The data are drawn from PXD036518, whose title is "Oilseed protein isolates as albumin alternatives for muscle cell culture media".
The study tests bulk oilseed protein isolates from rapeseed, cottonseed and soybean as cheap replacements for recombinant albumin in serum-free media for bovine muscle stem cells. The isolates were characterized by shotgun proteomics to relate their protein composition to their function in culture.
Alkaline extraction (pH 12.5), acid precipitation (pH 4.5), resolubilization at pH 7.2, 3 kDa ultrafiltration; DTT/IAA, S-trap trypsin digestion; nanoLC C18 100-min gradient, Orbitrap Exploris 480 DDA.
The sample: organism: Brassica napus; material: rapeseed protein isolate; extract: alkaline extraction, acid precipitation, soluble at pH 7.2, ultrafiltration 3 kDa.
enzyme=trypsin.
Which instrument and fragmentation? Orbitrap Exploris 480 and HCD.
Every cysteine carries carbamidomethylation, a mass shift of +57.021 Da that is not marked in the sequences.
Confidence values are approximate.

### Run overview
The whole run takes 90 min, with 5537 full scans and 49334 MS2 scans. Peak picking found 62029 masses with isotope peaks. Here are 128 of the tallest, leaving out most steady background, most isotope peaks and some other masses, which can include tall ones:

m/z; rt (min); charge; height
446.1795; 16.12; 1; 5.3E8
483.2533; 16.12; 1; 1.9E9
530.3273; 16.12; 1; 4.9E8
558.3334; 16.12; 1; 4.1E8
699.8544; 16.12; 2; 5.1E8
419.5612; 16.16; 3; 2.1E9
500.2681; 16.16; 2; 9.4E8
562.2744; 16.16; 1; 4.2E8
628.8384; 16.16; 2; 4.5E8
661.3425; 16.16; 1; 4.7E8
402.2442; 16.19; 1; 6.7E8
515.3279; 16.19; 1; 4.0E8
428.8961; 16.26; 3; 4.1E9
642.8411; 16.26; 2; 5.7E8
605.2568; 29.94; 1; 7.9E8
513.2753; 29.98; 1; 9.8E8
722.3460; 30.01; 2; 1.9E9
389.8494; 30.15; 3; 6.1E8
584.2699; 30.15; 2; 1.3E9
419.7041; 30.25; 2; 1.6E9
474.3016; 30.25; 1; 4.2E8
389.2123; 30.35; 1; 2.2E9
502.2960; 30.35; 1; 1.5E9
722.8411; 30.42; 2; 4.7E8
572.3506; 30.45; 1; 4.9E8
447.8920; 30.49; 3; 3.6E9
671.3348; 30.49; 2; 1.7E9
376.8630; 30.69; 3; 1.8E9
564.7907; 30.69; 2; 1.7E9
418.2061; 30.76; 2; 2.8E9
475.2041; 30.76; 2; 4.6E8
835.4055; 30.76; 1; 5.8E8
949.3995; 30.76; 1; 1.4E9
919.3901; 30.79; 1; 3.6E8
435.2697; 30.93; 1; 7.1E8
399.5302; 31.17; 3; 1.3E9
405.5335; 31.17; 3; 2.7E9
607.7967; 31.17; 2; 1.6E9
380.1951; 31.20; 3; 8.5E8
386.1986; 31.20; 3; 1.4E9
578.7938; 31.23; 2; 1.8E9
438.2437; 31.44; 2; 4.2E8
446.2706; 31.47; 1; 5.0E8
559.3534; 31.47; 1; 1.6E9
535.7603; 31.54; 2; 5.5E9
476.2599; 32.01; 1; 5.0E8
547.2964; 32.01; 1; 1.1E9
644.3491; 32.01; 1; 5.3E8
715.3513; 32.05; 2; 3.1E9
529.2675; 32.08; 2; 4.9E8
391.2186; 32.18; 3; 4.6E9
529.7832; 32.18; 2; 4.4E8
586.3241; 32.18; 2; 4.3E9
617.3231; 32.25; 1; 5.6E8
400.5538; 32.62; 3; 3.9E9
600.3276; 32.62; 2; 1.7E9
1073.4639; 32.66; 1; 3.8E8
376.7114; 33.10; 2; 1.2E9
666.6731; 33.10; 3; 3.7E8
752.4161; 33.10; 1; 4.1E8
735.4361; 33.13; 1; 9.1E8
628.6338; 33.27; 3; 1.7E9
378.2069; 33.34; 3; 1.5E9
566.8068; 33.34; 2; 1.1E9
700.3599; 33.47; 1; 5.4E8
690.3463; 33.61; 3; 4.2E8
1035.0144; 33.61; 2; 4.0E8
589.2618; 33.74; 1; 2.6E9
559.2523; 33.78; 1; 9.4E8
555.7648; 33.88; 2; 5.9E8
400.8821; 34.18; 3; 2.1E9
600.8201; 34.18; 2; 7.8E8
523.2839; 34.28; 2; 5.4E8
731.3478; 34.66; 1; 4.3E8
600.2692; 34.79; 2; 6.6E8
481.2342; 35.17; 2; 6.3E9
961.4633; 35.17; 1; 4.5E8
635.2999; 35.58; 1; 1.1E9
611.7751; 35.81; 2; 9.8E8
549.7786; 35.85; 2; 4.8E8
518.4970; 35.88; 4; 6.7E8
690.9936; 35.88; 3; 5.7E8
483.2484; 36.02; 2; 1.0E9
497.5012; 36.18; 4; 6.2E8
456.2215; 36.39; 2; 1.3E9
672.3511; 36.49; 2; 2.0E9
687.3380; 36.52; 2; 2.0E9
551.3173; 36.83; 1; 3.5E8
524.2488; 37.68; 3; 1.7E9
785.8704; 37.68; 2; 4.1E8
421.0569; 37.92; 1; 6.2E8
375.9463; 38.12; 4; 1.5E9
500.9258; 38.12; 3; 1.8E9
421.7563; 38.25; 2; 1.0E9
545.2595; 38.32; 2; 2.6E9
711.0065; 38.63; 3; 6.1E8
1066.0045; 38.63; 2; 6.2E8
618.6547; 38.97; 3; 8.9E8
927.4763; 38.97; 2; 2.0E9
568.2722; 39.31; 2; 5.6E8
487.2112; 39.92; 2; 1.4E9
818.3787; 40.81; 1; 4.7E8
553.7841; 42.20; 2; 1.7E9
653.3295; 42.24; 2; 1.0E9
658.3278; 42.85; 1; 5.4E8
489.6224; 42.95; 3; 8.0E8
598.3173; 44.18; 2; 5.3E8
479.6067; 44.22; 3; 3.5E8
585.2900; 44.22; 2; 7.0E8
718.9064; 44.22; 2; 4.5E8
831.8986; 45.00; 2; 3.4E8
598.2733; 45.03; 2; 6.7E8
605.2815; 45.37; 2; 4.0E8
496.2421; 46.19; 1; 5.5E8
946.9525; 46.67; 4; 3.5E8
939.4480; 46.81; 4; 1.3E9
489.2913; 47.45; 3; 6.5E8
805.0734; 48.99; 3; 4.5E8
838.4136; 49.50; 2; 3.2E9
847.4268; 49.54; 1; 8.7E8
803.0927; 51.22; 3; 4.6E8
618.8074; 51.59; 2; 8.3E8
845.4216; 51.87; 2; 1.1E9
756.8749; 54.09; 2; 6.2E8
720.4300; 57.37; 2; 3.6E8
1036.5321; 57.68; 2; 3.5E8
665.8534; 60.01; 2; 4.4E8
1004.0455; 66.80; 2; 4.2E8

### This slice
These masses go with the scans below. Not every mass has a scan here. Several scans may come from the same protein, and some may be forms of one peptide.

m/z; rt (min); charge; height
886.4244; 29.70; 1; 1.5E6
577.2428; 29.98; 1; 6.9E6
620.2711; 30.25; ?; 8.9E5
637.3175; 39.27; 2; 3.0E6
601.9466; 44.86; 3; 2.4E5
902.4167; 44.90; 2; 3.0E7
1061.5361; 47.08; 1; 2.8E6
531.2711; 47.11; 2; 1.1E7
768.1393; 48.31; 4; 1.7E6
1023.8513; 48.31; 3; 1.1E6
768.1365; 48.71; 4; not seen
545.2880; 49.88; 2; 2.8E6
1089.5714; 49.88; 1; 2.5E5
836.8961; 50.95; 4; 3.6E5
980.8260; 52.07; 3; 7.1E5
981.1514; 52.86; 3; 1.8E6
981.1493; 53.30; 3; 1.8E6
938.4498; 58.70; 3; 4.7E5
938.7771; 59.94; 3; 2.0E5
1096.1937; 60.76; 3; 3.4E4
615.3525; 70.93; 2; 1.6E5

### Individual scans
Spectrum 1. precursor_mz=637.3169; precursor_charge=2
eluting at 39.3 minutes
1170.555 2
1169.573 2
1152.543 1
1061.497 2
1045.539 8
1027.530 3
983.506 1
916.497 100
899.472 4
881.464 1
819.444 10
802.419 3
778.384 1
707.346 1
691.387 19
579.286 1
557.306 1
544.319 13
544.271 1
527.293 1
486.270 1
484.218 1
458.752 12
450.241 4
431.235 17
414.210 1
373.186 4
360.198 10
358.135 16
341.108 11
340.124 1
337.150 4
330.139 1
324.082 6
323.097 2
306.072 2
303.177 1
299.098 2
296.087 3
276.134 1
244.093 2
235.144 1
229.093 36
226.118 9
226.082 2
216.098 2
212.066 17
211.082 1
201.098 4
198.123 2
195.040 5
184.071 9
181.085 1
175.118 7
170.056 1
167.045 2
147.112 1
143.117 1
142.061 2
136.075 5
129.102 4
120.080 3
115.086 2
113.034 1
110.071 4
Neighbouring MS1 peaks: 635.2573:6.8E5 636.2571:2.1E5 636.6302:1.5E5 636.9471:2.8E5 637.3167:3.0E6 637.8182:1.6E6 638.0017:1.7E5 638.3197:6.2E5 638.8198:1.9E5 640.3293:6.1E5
Peak assignments:
175.118: y1 +R
303.177: y2 +Q
360.198: y3 +G
431.235: y4 +A
544.319: y5 +L
691.387: y6 +F
819.444: y7 +Q
916.497: y8 +P
458.752: y8++
1045.539: y9 +E
229.093: b2 +NN
358.135: b3 +E
414.210: y4-NH3
527.293: y5-NH3
802.419: y7-NH3
899.472: y8-NH3
450.241: y8-NH3++
1027.530: y9-H2O
211.082: b2-H2O
212.066: b2-NH3
340.124: b3-H2O
341.108: b3-NH3
201.098: a2
330.139: a3
198.123: internal-PQ-CO
216.098: internal-NE-CO
226.082: internal-NE-H2O
226.118: internal-PQ
244.093: internal-NE
276.134: internal-QF
373.186: internal-PQF
486.270: internal-PQFL
557.306: internal-PQFLA
120.080: imm. F
Interpretation: NNEPQFLAGQR (99%)

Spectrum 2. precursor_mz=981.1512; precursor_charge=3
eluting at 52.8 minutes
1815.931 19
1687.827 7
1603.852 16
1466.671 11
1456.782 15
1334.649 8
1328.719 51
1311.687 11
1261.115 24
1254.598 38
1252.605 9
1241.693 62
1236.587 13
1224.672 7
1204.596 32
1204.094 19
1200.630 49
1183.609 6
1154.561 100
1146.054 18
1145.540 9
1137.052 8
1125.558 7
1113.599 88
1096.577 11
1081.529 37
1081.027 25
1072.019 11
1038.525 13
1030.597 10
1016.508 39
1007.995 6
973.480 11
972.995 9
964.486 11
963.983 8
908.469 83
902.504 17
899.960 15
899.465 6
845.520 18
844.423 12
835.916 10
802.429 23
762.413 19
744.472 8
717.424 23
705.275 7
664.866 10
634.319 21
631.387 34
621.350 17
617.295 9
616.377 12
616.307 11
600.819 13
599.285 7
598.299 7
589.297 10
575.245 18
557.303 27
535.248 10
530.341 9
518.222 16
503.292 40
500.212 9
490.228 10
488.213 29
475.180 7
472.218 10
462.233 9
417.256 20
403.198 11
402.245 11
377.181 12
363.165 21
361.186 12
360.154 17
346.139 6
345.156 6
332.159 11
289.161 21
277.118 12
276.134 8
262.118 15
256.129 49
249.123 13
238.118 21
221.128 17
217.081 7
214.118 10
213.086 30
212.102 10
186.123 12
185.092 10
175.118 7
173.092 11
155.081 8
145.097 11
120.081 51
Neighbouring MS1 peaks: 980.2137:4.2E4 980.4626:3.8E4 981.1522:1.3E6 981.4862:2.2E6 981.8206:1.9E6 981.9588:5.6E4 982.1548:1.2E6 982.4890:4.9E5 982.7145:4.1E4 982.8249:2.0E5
Peak assignments:
417.256: y3 +NRK
530.341: y4 +I
631.387: y5 +T
744.472: y6 +I
845.520: y7 +T
1030.597: y9 +GQ
1241.693: y11 +PN
621.350: y11++
1328.719: y12 +S
664.866: y12++
1456.782: y13 +Q
1603.852: y14 +F
802.429: y14++
1815.931: y16 +PD
908.469: y16++
972.995: y17++ +E
1016.508: y18++ +S
1081.027: y19++ +E
1154.561: y20++ +F
1204.094: y21++ +V
1261.115: y22++ +N
1334.649: y23++ +F
173.092: b2 +AT
535.248: b5 +TFN
634.319: b6 +V
1224.672: y11-NH3
899.465: y16-H2O++
899.960: y16-NH3++
963.983: y17-H2O++
1007.995: y18-NH3++
1072.019: y19-H2O++
1146.054: y20-NH3++
1252.605: y22-NH3++
155.081: b2-H2O
256.129: b3-H2O
403.198: b4-H2O
518.222: b5-NH3
616.307: b6-H2O
617.295: b6-NH3
145.097: a2
185.092: internal-SP
186.123: internal-NV-CO
212.102: internal-PN
213.086: internal-PD
214.118: internal-NV
217.081: internal-ES
221.128: internal-TF-CO
249.123: internal-TF
262.118: internal-FN
276.134: internal-FQ
277.118: internal-FE
345.156: internal-TFN-H2O
360.154: internal-PDF
361.186: internal-FNV
363.165: internal-TFN
462.233: internal-TFNV
488.213: internal-PDFQ
490.228: internal-NVFE
575.245: internal-PDFQS
120.081: imm. F
964.486: y17-H2O++ iso1
1081.529: y19++ iso1
1204.596: y21++ iso1
Interpretation: ATTFNVFESEPDFQSPNGQTITINRK (99%)

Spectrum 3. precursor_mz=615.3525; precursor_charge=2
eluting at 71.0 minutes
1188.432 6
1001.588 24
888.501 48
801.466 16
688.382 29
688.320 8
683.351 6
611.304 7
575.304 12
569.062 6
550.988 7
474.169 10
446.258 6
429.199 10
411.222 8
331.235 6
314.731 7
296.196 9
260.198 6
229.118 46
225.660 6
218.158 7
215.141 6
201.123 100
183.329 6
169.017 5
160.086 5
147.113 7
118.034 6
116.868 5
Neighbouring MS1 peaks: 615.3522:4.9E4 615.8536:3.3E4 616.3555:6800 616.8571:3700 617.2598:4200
Peak assignments:
147.113: y1 +K
260.198: y2 +I
331.235: y3 +A
446.258: y4 +D
575.304: y5 +E
688.382: y6 +L
801.466: y7 +I
888.501: y8 +S
1001.588: y9 +I
229.118: b2 +DI
411.222: b4-H2O
201.123: a2
429.199: internal-LEDA
Interpretation: DIISILEDAIK (99%)

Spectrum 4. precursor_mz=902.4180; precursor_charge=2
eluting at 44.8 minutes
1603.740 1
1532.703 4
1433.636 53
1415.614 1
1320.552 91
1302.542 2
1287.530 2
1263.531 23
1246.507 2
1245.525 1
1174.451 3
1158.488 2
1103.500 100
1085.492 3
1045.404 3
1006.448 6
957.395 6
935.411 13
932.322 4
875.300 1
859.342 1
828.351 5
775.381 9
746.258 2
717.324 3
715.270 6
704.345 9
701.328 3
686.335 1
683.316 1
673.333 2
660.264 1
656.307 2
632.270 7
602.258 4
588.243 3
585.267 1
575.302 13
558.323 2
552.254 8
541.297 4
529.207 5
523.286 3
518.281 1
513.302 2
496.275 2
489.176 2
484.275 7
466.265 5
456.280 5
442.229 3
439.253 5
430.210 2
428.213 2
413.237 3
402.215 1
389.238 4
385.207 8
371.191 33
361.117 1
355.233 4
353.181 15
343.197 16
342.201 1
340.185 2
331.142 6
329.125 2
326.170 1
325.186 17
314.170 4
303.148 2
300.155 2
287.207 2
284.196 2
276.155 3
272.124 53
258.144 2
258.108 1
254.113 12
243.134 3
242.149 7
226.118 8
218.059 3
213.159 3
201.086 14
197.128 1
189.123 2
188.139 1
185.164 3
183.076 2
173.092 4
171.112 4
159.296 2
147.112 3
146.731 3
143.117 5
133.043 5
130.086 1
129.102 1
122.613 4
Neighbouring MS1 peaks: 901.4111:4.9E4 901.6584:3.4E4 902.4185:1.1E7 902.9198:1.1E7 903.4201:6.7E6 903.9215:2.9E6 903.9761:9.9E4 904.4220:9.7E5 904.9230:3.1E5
Peak assignments:
147.112: y1 +K
276.155: y2 +E
389.238: y3 +L
518.281: y4 +E
575.302: y5 +G
704.345: y6 +E
775.381: y7 +A
935.411: y8 +C
1006.448: y9 +A
1103.500: y10 +P
552.254: y10++
1263.531: y11 +C
632.270: y11++
1320.552: y12 +G
1433.636: y13 +L
717.324: y13++
1532.703: y14 +V
1603.740: y15 +A
201.086: b2 +EA
272.124: b3 +A
371.191: b4 +V
484.275: b5 +L
541.297: b6 +G
701.328: b7 +C
129.102: y1-H2O
130.086: y1-NH3
258.144: y2-H2O
686.335: y6-H2O
1085.492: y10-H2O
1245.525: y11-H2O
1246.507: y11-NH3
1302.542: y12-H2O
183.076: b2-H2O
254.113: b3-H2O
353.181: b4-H2O
466.265: b5-H2O
523.286: b6-H2O
683.316: b7-H2O
173.092: a2
343.197: a4
456.280: a5
513.302: a6
673.333: a7
143.117: internal-AV-CO
171.112: internal-AV
185.164: internal-VL-CO
213.159: internal-VL
218.059: internal-GC
242.149: internal-AAV
243.134: internal-EL
258.108: internal-AEG
284.196: internal-AVL
300.155: internal-GEL
329.125: internal-CPA
331.142: internal-LGC
355.233: internal-AAVL
361.117: internal-CAE
430.210: internal-VLGC
529.207: internal-PACAE
133.043: imm. C(cam)
Interpretation: EAAVLGCPACAEGELEK (99%)

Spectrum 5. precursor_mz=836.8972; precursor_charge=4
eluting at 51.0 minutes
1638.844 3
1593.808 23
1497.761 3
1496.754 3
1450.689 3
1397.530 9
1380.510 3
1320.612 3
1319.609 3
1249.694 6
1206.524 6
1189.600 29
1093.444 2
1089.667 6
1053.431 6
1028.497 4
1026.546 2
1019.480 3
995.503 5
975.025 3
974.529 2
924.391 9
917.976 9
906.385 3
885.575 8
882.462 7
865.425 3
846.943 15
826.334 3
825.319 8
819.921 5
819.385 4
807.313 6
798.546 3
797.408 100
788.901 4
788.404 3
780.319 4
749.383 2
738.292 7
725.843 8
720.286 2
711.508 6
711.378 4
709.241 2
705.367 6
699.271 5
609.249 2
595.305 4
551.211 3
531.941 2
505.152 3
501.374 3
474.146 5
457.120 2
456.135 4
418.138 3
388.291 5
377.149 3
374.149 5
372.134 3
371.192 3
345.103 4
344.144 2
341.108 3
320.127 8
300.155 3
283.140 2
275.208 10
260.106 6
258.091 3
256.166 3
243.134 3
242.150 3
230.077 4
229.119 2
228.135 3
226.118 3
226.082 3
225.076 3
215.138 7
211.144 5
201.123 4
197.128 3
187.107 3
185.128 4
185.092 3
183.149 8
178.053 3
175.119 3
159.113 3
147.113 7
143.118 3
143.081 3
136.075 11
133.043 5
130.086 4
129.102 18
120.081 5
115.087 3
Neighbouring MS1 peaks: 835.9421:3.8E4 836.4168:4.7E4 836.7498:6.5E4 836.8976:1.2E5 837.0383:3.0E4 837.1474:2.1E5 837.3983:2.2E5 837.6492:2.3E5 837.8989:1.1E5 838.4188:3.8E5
Peak assignments:
147.113: y1 +K
275.208: y2 +K
388.291: y3 +I
501.374: y4 +L
711.508: y6 +PL
798.546: y7 +S
885.575: y8 +S
1089.667: y10 +GF
1249.694: y11 +C
705.367: y12++ +C
1496.754: y13 +S
1593.808: y14 +P
797.408: y14++
531.941: y14+++
846.943: y15++ +V
882.462: y16++ +A
917.976: y17++ +A
974.529: y18++ +L
609.249: b5
738.292: b6 +E
825.319: b7 +S
924.391: b8 +V
1053.431: b9 +E
1397.530: b12 +NDD
699.271: b12++
129.102: y1-H2O
130.086: y1-NH3
788.404: y14-H2O++
788.901: y14-NH3++
720.286: b6-H2O
807.313: b7-H2O
906.385: b8-H2O
1380.510: b12-NH3
115.087: internal-AA-CO
143.081: internal-AA
159.113: internal-SV-CO
183.149: internal-PL-CO
185.092: internal-PS
185.128: internal-LA
187.107: internal-SV
197.128: internal-VP
201.123: internal-VE-CO
211.144: internal-PL
229.119: internal-VE
230.077: internal-ND
242.150: internal-AAV
256.166: internal-LAA
300.155: internal-DLA
344.144: internal-DDL
345.103: internal-NDD
371.192: internal-DLAA
474.146: internal-ENDD
505.152: internal-PSCC
709.241: internal-PSCCGF
120.081: imm. F
133.043: imm. C(cam)
136.075: imm. Y
975.025: y18++ iso1
1497.761: y13 iso1
Interpretation: YDKSDESVENDDLAAVPSCCGFSSPLLIKK (99%)

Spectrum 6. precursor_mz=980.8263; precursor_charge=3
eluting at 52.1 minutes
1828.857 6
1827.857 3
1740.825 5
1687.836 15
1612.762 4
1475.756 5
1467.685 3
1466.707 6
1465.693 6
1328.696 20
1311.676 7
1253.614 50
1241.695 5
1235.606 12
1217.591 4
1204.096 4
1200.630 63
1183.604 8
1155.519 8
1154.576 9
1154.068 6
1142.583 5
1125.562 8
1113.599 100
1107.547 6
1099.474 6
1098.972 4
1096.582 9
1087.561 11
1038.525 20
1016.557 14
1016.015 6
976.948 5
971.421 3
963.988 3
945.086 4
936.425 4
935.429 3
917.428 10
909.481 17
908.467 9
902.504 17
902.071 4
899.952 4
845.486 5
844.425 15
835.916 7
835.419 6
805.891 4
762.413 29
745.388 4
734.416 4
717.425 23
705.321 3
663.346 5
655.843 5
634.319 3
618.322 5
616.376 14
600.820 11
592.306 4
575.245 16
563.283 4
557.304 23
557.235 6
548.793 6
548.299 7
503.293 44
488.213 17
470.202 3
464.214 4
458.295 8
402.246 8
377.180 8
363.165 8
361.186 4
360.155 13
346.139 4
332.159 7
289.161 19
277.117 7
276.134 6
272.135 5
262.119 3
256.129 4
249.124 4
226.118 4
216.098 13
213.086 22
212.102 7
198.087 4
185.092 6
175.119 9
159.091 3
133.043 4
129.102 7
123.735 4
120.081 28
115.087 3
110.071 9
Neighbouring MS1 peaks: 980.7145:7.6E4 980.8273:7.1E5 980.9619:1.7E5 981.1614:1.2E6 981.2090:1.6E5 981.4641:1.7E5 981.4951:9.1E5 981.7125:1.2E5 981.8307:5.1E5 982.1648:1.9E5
Peak assignments:
175.119: y1 +R
289.161: y2 +N
402.246: y3 +I
503.293: y4 +T
616.376: y5 +I
717.425: y6 +T
845.486: y7 +Q
902.504: y8 +G
1113.599: y10 +PN
557.304: y10++
1200.630: y11 +S
600.820: y11++
1328.696: y12 +Q
1475.756: y13 +F
1687.836: y15 +PD
844.425: y15++
663.346: b6
762.413: b7 +V
909.481: b8 +F
1038.525: b9 +E
1125.562: b10 +S
563.283: b10++
1253.614: b11 +Q
1465.693: b13 +PD
1612.762: b14 +F
1740.825: b15 +Q
1827.857: b16 +S
272.135: y2-NH3
1096.582: y10-NH3
548.299: y10-H2O++
548.793: y10-NH3++
1183.604: y11-NH3
592.306: y11-NH3++
655.843: y12-H2O++
835.419: y15-H2O++
835.916: y15-NH3++
745.388: b7-NH3
1107.547: b10-H2O
1235.606: b11-H2O
734.416: a7
185.092: internal-SP
198.087: internal-SQ-H2O
212.102: internal-PN
213.086: internal-PD
216.098: internal-SQ
226.118: internal-QP
249.124: internal-TF
262.119: internal-FN
276.134: internal-FQ
277.117: internal-FE
360.155: internal-PDF
361.186: internal-FNV
363.165: internal-TFN
464.214: internal-TTFN
488.213: internal-QPDF
575.245: internal-PDFQS
120.081: imm. F
1466.707: b13 iso1
1828.857: b16 iso1
Interpretation: KATTFNVFESQPDFQSPNGQTITINR (90%)

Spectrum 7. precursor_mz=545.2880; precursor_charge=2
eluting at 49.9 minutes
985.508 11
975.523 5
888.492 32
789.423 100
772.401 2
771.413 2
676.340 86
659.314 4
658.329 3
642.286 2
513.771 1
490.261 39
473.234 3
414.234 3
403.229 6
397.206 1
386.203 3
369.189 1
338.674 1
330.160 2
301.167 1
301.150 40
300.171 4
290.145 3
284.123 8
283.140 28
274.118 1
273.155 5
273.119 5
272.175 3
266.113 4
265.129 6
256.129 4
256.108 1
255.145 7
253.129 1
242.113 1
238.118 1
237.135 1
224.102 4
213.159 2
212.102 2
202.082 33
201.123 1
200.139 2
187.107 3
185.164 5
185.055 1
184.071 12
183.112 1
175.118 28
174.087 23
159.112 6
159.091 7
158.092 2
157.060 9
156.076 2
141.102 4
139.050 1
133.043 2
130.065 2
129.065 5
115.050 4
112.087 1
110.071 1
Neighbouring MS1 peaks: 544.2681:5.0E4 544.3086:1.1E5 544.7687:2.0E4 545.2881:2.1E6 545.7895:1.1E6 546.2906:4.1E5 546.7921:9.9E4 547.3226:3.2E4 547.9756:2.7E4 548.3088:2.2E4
Peak assignments:
175.118: y1 +R
290.145: y2 +D
403.229: y3 +L
490.261: y4 +S
676.340: y5 +W
338.674: y5++
789.423: y6 +L
888.492: y7 +V
975.523: y8 +S
202.082: b2 +NS
301.150: b3 +V
414.234: b4 +L
158.092: y1-NH3
273.119: y2-NH3
386.203: y3-NH3
473.234: y4-NH3
658.329: y5-H2O
659.314: y5-NH3
330.160: y5-NH3++
771.413: y6-H2O
772.401: y6-NH3
184.071: b2-H2O
185.055: b2-NH3
283.140: b3-H2O
284.123: b3-NH3
397.206: b4-NH3
174.087: a2
273.155: a3
159.112: internal-SV-CO
183.112: internal-SL-H2O
185.164: internal-VL-CO
187.107: internal-SV
201.123: internal-SL
213.159: internal-VL
256.108: internal-WS-H2O
272.175: internal-LW-CO
274.118: internal-WS
300.171: internal-LW
112.087: imm. R-NH3
159.091: imm. W
Interpretation: NSVLWSLDR (99%)

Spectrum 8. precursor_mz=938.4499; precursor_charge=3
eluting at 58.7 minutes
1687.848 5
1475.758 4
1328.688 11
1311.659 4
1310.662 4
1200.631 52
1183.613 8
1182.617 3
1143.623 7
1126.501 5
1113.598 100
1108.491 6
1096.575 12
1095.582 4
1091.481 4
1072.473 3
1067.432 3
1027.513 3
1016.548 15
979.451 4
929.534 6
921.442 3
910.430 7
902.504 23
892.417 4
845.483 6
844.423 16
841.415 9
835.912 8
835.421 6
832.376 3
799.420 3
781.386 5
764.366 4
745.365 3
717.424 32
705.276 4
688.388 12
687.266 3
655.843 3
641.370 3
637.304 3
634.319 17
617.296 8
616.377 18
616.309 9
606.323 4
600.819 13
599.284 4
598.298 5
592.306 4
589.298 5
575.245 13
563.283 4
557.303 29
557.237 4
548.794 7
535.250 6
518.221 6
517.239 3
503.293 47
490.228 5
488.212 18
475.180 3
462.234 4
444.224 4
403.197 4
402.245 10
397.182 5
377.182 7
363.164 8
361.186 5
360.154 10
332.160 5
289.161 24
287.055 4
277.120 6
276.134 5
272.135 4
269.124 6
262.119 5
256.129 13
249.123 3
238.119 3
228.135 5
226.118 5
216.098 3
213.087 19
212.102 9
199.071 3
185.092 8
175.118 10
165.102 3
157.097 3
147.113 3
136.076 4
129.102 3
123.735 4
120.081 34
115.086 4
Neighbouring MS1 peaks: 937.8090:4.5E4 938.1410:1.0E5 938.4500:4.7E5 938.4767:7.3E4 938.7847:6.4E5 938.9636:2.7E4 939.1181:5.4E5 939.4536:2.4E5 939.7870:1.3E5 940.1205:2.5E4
Against scan 2, the neutral mass is about 128.10 Da lighter. The peaks in common include scan 2's b5 and b6. Shifted by that mass: scan 2's y4 to 402.245 (y3 here), y5 to 503.293 (y4 here), y6 to 616.377 (y5 here), y7 to 717.424 (y6 here), y9 to 902.504 (y8 here).
Peak assignments:
175.118: y1 +R
289.161: y2 +N
402.245: y3 +I
503.293: y4 +T
616.377: y5 +I
717.424: y6 +T
845.483: y7 +Q
902.504: y8 +G
1016.548: y9 +N
1113.598: y10 +P
557.303: y10++
1200.631: y11 +S
600.819: y11++
1328.688: y12 +Q
1475.758: y13 +F
1687.848: y15 +PD
844.423: y15++
535.250: b5
634.319: b6 +V
781.386: b7 +F
910.430: b8 +E
1126.501: b10 +SE
272.135: y2-NH3
1095.582: y10-H2O
1096.575: y10-NH3
548.794: y10-NH3++
1182.617: y11-H2O
1183.613: y11-NH3
592.306: y11-NH3++
1311.659: y12-NH3
655.843: y12-H2O++
835.421: y15-H2O++
835.912: y15-NH3++
256.129: b3-H2O
403.197: b4-H2O
517.239: b5-H2O
518.221: b5-NH3
616.309: b6-H2O
617.296: b6-NH3
764.366: b7-NH3
892.417: b8-H2O
979.451: b9-H2O
1108.491: b10-H2O
606.323: a6
157.097: internal-SP-CO
185.092: internal-SP
212.102: internal-PN
213.087: internal-PD
216.098: internal-QS
228.135: internal-IN
249.123: internal-TF
262.119: internal-FN
269.124: internal-PNG
276.134: internal-FQ
277.120: internal-FE
360.154: internal-PDF
361.186: internal-FNV
363.164: internal-TFN
397.182: internal-PNGQ
462.234: internal-TFNV
488.212: internal-PDFQ
490.228: internal-NVFE
575.245: internal-PDFQS
120.081: imm. F
Interpretation: ATTFNVFESEPDFQSPNGQTITINR (99%)

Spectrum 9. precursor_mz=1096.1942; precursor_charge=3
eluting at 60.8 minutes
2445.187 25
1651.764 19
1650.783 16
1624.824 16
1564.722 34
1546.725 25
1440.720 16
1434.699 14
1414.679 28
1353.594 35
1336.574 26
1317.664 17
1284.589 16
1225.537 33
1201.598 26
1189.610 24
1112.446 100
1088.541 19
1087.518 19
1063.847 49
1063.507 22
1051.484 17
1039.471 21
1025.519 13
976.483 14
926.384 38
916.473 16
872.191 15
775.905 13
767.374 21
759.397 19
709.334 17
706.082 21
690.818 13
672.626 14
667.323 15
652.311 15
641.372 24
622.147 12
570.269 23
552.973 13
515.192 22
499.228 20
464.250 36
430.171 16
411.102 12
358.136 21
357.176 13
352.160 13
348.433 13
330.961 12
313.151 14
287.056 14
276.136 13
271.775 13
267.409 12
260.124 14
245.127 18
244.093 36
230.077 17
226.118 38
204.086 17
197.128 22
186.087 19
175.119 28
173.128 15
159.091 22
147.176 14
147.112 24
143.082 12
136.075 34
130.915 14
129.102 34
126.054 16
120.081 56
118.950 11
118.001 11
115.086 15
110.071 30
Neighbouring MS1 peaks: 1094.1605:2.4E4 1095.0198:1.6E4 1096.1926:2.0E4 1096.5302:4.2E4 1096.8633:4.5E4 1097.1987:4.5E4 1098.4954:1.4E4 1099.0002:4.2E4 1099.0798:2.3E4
Peak assignments:
147.112: y1 +K
464.250: y4 +GPY
652.311: y6 +GM
709.334: y7 +G
926.384: y9 +GC
1112.446: y11 +GE
1225.537: y12 +I
1353.594: y13 +Q
244.093: b2 +DQ
430.171: b3 +W
1201.598: b10
767.374: b13++ +FGQ
129.102: y1-H2O
1336.574: y13-NH3
357.176: internal-IGEG
120.081: imm. F
136.075: imm. Y
159.091: imm. W
Interpretation: DQWKPIFGTQFGQISTVQIGEGCGGMGPYK (90%)

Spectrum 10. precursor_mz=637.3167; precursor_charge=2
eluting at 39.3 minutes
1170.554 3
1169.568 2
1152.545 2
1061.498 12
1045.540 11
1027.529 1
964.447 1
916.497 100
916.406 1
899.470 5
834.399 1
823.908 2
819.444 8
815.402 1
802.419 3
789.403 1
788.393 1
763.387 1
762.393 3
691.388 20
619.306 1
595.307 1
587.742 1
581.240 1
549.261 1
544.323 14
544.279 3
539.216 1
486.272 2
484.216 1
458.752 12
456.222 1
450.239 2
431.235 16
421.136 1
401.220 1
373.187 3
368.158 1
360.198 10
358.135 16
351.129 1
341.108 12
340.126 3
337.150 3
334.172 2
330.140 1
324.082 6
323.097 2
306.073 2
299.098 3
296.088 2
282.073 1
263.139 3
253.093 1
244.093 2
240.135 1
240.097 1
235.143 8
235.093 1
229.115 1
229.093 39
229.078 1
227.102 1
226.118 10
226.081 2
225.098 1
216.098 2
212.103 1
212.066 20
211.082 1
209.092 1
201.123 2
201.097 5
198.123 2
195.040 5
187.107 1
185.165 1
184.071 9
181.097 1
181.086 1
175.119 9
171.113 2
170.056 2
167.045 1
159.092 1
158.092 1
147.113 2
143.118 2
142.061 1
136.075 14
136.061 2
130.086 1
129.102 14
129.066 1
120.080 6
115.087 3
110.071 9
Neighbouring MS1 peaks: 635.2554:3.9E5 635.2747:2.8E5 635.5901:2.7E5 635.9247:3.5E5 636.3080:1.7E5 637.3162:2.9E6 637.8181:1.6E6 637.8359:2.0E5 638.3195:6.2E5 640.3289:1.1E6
Same precursor as scan 1 and at about the same time. The peaks in common include that scan's y3, y4, y5, y6, y7, y8, y8++ and y9.
Peak assignments:
175.119: y1 +R
360.198: y3 +GQ
431.235: y4 +A
544.323: y5 +L
691.388: y6 +F
819.444: y7 +Q
916.497: y8 +P
458.752: y8++
1045.540: y9 +E
229.093: b2 +NN
358.135: b3 +E
158.092: y1-NH3
802.419: y7-NH3
899.470: y8-NH3
450.239: y8-NH3++
1027.529: y9-H2O
211.082: b2-H2O
212.066: b2-NH3
340.126: b3-H2O
341.108: b3-NH3
201.097: a2
330.140: a3
129.066: internal-AG
198.123: internal-PQ-CO
209.092: internal-EP-H2O
216.098: internal-NE-CO
226.081: internal-NE-H2O
226.118: internal-PQ
227.102: internal-EP
244.093: internal-NE
373.187: internal-PQF
486.272: internal-PQFL
120.080: imm. F
Interpretation: NNEPQFLAGQR (99%)

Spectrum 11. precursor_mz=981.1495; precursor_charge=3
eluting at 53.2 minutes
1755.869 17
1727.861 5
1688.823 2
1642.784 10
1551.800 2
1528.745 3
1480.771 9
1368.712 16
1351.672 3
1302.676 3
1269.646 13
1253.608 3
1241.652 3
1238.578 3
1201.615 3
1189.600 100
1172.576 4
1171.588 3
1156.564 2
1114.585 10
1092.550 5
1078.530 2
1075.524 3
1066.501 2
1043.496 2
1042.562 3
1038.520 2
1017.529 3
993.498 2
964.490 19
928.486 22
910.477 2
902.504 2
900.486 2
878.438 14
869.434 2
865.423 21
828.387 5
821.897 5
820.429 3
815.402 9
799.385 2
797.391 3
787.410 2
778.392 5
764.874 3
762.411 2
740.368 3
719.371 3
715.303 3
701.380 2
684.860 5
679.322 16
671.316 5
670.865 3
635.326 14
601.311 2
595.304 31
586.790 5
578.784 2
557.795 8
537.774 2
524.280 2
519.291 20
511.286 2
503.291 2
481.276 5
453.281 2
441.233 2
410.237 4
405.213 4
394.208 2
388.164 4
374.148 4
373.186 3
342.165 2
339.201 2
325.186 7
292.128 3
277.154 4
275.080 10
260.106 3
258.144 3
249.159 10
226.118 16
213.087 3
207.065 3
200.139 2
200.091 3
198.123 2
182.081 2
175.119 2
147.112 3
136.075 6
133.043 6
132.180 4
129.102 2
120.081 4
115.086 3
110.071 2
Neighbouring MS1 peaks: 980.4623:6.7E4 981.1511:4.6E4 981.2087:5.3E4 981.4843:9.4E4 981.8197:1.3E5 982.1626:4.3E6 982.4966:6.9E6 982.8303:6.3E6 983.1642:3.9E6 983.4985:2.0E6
Compared with scan 6, this peptide measures about 0.97 Da heavier. The peaks in common include scan 6's b7, b9, b11, y1, y4 and y8. Moved by the same mass, divided by the ion's charge: scan 6's y10 to 1114.585, y10++ to 557.795, y11 to 1201.615, y11++ to 601.311, y15 to 1688.823.
Peak assignments:
175.119: y1 +R
503.291: y4 +TIN
902.504: y8
1017.529: y9 +N(deam)
1114.585: y10 +P
557.795: y10++
1201.615: y11 +S
601.311: y11++
1688.823: y15
200.139: b2 +KA
762.411: b7
1038.520: b9 +FE
1253.608: b11 +SQ
120.081: imm. F
Interpretation: KATTFNVFESQPDFQSPN(deam)GQTITINR (85%)

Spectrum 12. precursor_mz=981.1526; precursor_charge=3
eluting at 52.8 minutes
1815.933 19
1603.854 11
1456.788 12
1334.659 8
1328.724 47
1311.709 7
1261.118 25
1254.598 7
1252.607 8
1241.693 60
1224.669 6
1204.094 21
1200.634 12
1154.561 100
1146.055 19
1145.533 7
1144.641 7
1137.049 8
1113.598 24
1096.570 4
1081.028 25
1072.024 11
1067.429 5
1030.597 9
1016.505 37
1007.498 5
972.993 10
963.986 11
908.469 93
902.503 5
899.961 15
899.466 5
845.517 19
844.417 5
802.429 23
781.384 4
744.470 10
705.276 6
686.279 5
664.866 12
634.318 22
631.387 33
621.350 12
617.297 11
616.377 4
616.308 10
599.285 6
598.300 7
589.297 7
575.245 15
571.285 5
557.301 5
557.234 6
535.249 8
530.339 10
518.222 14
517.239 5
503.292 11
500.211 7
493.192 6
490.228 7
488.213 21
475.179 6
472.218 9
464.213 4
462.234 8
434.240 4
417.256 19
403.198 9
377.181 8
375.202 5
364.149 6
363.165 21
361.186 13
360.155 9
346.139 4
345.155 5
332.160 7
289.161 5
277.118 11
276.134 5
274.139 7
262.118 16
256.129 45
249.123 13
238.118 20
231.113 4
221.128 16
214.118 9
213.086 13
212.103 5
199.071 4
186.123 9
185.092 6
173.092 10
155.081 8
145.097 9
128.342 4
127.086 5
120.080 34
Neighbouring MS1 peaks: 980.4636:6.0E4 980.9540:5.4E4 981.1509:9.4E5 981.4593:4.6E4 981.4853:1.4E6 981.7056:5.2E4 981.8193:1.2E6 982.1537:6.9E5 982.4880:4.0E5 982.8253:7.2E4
Same precursor as scan 2 and at about the same time. The peaks in common include scan 2's y16++, y17++, y18++, y19++, y20++, y21++, y22++ and y23++.
Peak assignments:
417.256: y3 +NRK
530.339: y4 +I
631.387: y5 +T
744.470: y6 +I
845.517: y7 +T
1030.597: y9 +GQ
1144.641: y10 +N
1241.693: y11 +P
621.350: y11++
1328.724: y12 +S
664.866: y12++
1456.788: y13 +Q
1603.854: y14 +F
802.429: y14++
1815.933: y16 +PD
908.469: y16++
972.993: y17++ +E
1016.505: y18++ +S
1081.028: y19++ +E
1154.561: y20++ +F
1204.094: y21++ +V
1261.118: y22++ +N
1334.659: y23++ +F
173.092: b2 +AT
274.139: b3 +T
535.249: b5 +FN
634.318: b6 +V
781.384: b7 +F
1224.669: y11-NH3
1311.709: y12-NH3
899.466: y16-H2O++
899.961: y16-NH3++
963.986: y17-H2O++
1007.498: y18-H2O++
1072.024: y19-H2O++
1146.055: y20-NH3++
1252.607: y22-NH3++
155.081: b2-H2O
256.129: b3-H2O
403.198: b4-H2O
517.239: b5-H2O
518.222: b5-NH3
616.308: b6-H2O
617.297: b6-NH3
145.097: a2
185.092: internal-SP
186.123: internal-NV-CO
212.103: internal-PN
213.086: internal-PD
214.118: internal-NV
221.128: internal-TF-CO
231.113: internal-TF-H2O
249.123: internal-TF
262.118: internal-FN
276.134: internal-FQ
277.118: internal-FE
345.155: internal-TFN-H2O
346.139: internal-FES-H2O
360.155: internal-PDF
361.186: internal-FNV
363.165: internal-TFN
364.149: internal-FES
462.234: internal-TFNV
464.213: internal-TTFN
488.213: internal-PDFQ
490.228: internal-NVFE
493.192: internal-FESE
575.245: internal-PDFQS
120.080: imm. F
Interpretation: ATTFNVFESEPDFQSPNGQTITINRK (99%)

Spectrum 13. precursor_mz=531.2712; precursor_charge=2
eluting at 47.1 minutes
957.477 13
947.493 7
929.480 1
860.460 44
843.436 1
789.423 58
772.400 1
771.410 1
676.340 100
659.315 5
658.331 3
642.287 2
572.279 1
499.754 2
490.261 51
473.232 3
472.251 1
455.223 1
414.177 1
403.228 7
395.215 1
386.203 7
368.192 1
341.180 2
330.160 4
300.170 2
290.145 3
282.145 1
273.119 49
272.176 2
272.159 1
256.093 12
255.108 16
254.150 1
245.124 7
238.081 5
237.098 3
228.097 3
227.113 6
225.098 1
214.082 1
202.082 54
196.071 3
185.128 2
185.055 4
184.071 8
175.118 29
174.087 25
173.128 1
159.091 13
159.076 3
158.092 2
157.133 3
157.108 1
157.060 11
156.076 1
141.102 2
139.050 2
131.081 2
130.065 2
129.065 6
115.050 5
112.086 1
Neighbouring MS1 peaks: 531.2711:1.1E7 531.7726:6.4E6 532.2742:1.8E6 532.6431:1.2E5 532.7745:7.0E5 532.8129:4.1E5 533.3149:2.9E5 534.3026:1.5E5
Peak assignments:
175.118: y1 +R
290.145: y2 +D
403.228: y3 +L
490.261: y4 +S
676.340: y5 +W
789.423: y6 +L
395.215: y6++
860.460: y7 +A
947.493: y8 +S
202.082: b2 +NS
273.119: b3 +A
386.203: b4 +L
572.279: b5 +W
659.315: b6 +S
772.400: b7 +L
157.108: y1-H2O
158.092: y1-NH3
472.251: y4-H2O
473.232: y4-NH3
658.331: y5-H2O
330.160: y5-NH3++
771.410: y6-H2O
843.436: y7-NH3
929.480: y8-H2O
184.071: b2-H2O
185.055: b2-NH3
255.108: b3-H2O
256.093: b3-NH3
368.192: b4-H2O
642.287: b6-NH3
174.087: a2
245.124: a3
131.081: internal-SA-CO
157.133: internal-AL-CO
159.076: internal-SA
185.128: internal-AL
254.150: internal-SAL-H2O
272.159: internal-SAL
272.176: internal-LW-CO
300.170: internal-LW
112.086: imm. R-NH3
159.091: imm. W
Interpretation: NSALWSLDR (99%)

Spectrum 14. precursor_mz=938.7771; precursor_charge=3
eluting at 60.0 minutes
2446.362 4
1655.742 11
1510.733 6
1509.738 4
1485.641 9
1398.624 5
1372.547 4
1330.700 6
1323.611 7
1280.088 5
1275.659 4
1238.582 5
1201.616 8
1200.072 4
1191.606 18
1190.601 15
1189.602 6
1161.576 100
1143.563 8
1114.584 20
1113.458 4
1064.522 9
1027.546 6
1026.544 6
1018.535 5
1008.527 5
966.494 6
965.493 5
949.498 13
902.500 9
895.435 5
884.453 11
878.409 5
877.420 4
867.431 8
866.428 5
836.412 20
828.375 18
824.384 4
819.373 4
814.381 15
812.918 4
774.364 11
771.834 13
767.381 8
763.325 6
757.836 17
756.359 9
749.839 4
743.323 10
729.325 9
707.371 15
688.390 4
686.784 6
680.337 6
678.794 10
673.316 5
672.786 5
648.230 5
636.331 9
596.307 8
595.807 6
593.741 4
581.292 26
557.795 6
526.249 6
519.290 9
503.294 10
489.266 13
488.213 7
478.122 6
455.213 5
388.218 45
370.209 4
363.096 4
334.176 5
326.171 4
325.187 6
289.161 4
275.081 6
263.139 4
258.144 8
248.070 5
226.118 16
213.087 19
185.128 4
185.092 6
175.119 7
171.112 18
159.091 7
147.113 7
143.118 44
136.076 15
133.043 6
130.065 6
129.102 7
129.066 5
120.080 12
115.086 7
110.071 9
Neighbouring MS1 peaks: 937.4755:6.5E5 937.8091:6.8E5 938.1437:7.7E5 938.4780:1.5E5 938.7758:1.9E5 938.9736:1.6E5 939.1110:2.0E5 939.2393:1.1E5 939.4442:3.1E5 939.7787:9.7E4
Peak assignments:
175.119: y1 +R
289.161: y2 +N
503.294: y4 +TI
902.500: y8
1114.584: y10 +PN(deam)
557.795: y10++
1201.616: y11 +S
1485.641: b13
120.080: imm. F
Interpretation: ATTFN(deam)VFESQPDFQSPN(deam)GQTITINR (40%); ATTFNVFESQ(deam)PDFQSPN(deam)GQTITINR (10%)
Too few site-determining ions to place the modification firmly.

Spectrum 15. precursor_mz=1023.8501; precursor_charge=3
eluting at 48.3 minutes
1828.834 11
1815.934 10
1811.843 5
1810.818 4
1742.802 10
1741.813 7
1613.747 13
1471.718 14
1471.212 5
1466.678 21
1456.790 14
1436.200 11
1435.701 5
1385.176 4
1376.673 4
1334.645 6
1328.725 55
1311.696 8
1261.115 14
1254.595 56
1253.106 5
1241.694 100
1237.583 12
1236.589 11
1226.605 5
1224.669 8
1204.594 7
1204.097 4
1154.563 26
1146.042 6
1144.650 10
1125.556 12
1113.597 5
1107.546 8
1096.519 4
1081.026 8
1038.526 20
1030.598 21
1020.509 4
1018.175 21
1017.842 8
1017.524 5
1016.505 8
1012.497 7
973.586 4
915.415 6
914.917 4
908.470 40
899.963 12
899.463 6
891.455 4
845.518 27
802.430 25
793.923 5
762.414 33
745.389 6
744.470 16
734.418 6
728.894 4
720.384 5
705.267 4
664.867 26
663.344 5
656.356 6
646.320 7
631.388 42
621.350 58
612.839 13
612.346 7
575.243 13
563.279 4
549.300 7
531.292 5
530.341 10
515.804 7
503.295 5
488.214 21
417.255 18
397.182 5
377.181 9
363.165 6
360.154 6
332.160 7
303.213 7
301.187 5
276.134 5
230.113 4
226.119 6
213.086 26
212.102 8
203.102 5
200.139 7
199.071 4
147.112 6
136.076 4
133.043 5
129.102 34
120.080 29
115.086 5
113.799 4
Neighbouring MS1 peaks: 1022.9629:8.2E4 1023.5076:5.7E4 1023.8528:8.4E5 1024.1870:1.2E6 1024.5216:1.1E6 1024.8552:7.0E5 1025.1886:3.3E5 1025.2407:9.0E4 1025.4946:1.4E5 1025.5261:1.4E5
Compared with scan 12, the neutral mass is about 128.09 Da heavier. Shared peaks include scan 12's y16, y16++, y18++, y19++, y20++, y21++, y22++ and y23++. Moved by the same mass: that scan's b2 to 301.187 (b3 here), b5 to 663.344 (b6 here), b6 to 762.414 (b7 here).
Peak assignments:
147.112: y1 +K
303.213: y2 +R
417.255: y3 +N
530.341: y4 +I
631.388: y5 +T
744.470: y6 +I
845.518: y7 +T
973.586: y8 +Q
1030.598: y9 +G
515.804: y9++
1144.650: y10 +N
1241.694: y11 +P
621.350: y11++
1328.725: y12 +S
664.867: y12++
1456.790: y13 +Q
728.894: y13++
802.430: y14++ +F
1815.934: y16 +PD
908.470: y16++
1016.505: y18++ +SE
1081.026: y19++ +E
1154.563: y20++ +F
1204.097: y21++ +V
1261.115: y22++ +N
1334.645: y23++ +F
1385.176: y24++ +T
1435.701: y25++ +T
1471.212: y26++ +A
200.139: b2 +KA
301.187: b3 +T
549.300: b5 +TF
663.344: b6 +N
762.414: b7 +V
1038.526: b9 +FE
1125.556: b10 +S
563.279: b10++
1254.595: b11 +E
1466.678: b13 +PD
1613.747: b14 +F
1741.813: b15 +Q
1828.834: b16 +S
914.917: b16++
129.102: y1-H2O
1224.669: y11-NH3
612.346: y11-H2O++
612.839: y11-NH3++
1311.696: y12-NH3
656.356: y12-NH3++
720.384: y13-NH3++
793.923: y14-NH3++
899.463: y16-H2O++
899.963: y16-NH3++
1146.042: y20-NH3++
1376.673: y24-NH3++
531.292: b5-H2O
646.320: b6-NH3
745.389: b7-NH3
1020.509: b9-H2O
1107.546: b10-H2O
1236.589: b11-H2O
1237.583: b11-NH3
1810.818: b16-H2O
734.418: a7
1226.605: a11
1017.842: p-H2O+++
1018.175: p-NH3+++
203.102: internal-TT
212.102: internal-PN
213.086: internal-PD
230.113: internal-QT
276.134: internal-FQ
360.154: internal-PDF
363.165: internal-TFN
397.182: internal-PNGQ
488.214: internal-PDFQ
575.243: internal-PDFQS
120.080: imm. F
915.415: b16++ iso1
1204.594: y21++ iso1
1436.200: y25++ iso1
1471.718: y26++ iso1
1742.802: b15 iso1
Interpretation: KATTFNVFESEPDFQSPNGQTITINRK (99%)

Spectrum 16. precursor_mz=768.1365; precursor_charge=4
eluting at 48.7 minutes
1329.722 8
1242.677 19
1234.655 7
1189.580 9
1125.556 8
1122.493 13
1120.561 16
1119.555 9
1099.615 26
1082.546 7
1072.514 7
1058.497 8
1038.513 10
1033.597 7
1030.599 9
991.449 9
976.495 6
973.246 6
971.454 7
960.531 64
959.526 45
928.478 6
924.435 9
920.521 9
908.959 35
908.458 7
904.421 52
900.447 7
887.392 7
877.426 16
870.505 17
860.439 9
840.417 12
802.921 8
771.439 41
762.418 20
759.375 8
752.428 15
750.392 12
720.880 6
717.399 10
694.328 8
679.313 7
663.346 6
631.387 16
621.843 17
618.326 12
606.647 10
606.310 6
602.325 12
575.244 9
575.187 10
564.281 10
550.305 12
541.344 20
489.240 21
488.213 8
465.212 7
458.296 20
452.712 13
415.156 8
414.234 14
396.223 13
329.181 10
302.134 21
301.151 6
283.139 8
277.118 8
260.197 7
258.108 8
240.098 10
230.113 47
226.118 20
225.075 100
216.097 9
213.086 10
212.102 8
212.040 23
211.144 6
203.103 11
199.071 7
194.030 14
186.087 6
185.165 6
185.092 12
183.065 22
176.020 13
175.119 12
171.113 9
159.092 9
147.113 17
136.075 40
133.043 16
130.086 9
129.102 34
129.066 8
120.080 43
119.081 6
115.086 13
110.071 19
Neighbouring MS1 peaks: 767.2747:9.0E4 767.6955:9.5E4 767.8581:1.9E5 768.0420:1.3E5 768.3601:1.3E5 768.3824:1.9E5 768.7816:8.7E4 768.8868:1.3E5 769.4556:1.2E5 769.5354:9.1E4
Compared with scan 11, the neutral mass is about 128.09 Da heavier. The peaks in common include scan 11's b7. Shifted by that mass, divided by the ion's charge: that scan's y4 to 631.387 (y5 here), y8 to 1030.599 (y9 here), y10 to 1242.677 (y11 here), y10++ to 621.843 (y11++ here), y11 to 1329.722 (y12 here).
Peak assignments:
147.113: y1 +K
631.387: y5
1030.599: y9
1242.677: y11 +PN(deam)
621.843: y11++
1329.722: y12 +S
802.921: y14++ +FQ
860.439: y15++ +D
908.959: y16++ +P
606.310: y16+++
663.346: b6
762.418: b7 +V
1125.556: b10 +FES
129.102: y1-H2O
130.086: y1-NH3
720.880: y13-NH3++
900.447: y16-NH3++
1072.514: y19-NH3++
120.080: imm. F
606.647: y16+++ iso1
Interpretation: KATTFNVFESQPDFQSPN(deam)GQTITINRK (85%)

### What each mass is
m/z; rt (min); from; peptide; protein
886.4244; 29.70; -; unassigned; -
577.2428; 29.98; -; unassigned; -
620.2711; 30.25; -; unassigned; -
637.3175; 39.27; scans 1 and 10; NNEPQFLAGQR; a variant or close relative of hypothetical protein (A0A078HF78)
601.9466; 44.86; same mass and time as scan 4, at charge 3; EAAVLGCPACAEGELEK; a variant or close relative of hypothetical protein (A0A078HF78)
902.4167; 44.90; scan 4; EAAVLGCPACAEGELEK; a variant or close relative of hypothetical protein (A0A078HF78)
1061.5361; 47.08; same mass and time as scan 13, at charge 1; NSALWSLDR; a variant or close relative of hypothetical protein (A0A078HF78)
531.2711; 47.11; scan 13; NSALWSLDR; a variant or close relative of hypothetical protein (A0A078HF78)
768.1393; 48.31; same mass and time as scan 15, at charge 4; KATTFNVFESEPDFQSPNGQTITINRK; a variant or close relative of hypothetical protein (A0A078HF78)
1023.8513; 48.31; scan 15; KATTFNVFESEPDFQSPNGQTITINRK; a variant or close relative of hypothetical protein (A0A078HF78)
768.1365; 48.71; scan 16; KATTFNVFESQPDFQSPN(deam)GQTITINRK; a variant or close relative of hypothetical protein (A0A078HF78)
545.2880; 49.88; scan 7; NSVLWSLDR; a variant or close relative of hypothetical protein (A0A078HF78)
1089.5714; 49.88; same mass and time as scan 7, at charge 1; NSVLWSLDR; a variant or close relative of hypothetical protein (A0A078HF78)
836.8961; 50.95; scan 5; YDKSDESVENDDLAAVPSCCGFSSPLLIKK; a variant or close relative of hypothetical protein (A0A078HF78)
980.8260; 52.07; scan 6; KATTFNVFESQPDFQSPNGQTITINR; a variant or close relative of hypothetical protein (A0A078HF78)
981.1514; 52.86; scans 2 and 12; ATTFNVFESEPDFQSPNGQTITINRK; a variant or close relative of hypothetical protein (A0A078HF78)
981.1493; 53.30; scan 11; KATTFNVFESQPDFQSPN(deam)GQTITINR; a variant or close relative of hypothetical protein (A0A078HF78)
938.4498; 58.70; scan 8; ATTFNVFESEPDFQSPNGQTITINR; a variant or close relative of hypothetical protein (A0A078HF78)
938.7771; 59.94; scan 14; ATTFN(deam)VFESQPDFQSPN(deam)GQTITINR (only a guess); a variant or close relative of hypothetical protein (A0A078HF78), if the peptide is right
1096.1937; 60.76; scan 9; DQWKPIFGTQFGQISTVQIGEGCGGMGPYK; a variant or close relative of hypothetical protein (A0A078HF78)
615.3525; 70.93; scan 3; DIISILEDAIK; a variant or close relative of RuBisCO large subunit-binding protein subunit beta, chloroplastic (P21241)

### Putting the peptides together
- Scans 1, 2, 4, 5, 6, 7, 8, 9, 10, 11, 12, 13, 15 and 16: 11 peptides of hypothetical protein (BnaC03g61870D, A0A078HF78) or of its close relatives. Scan 14 may belong here too.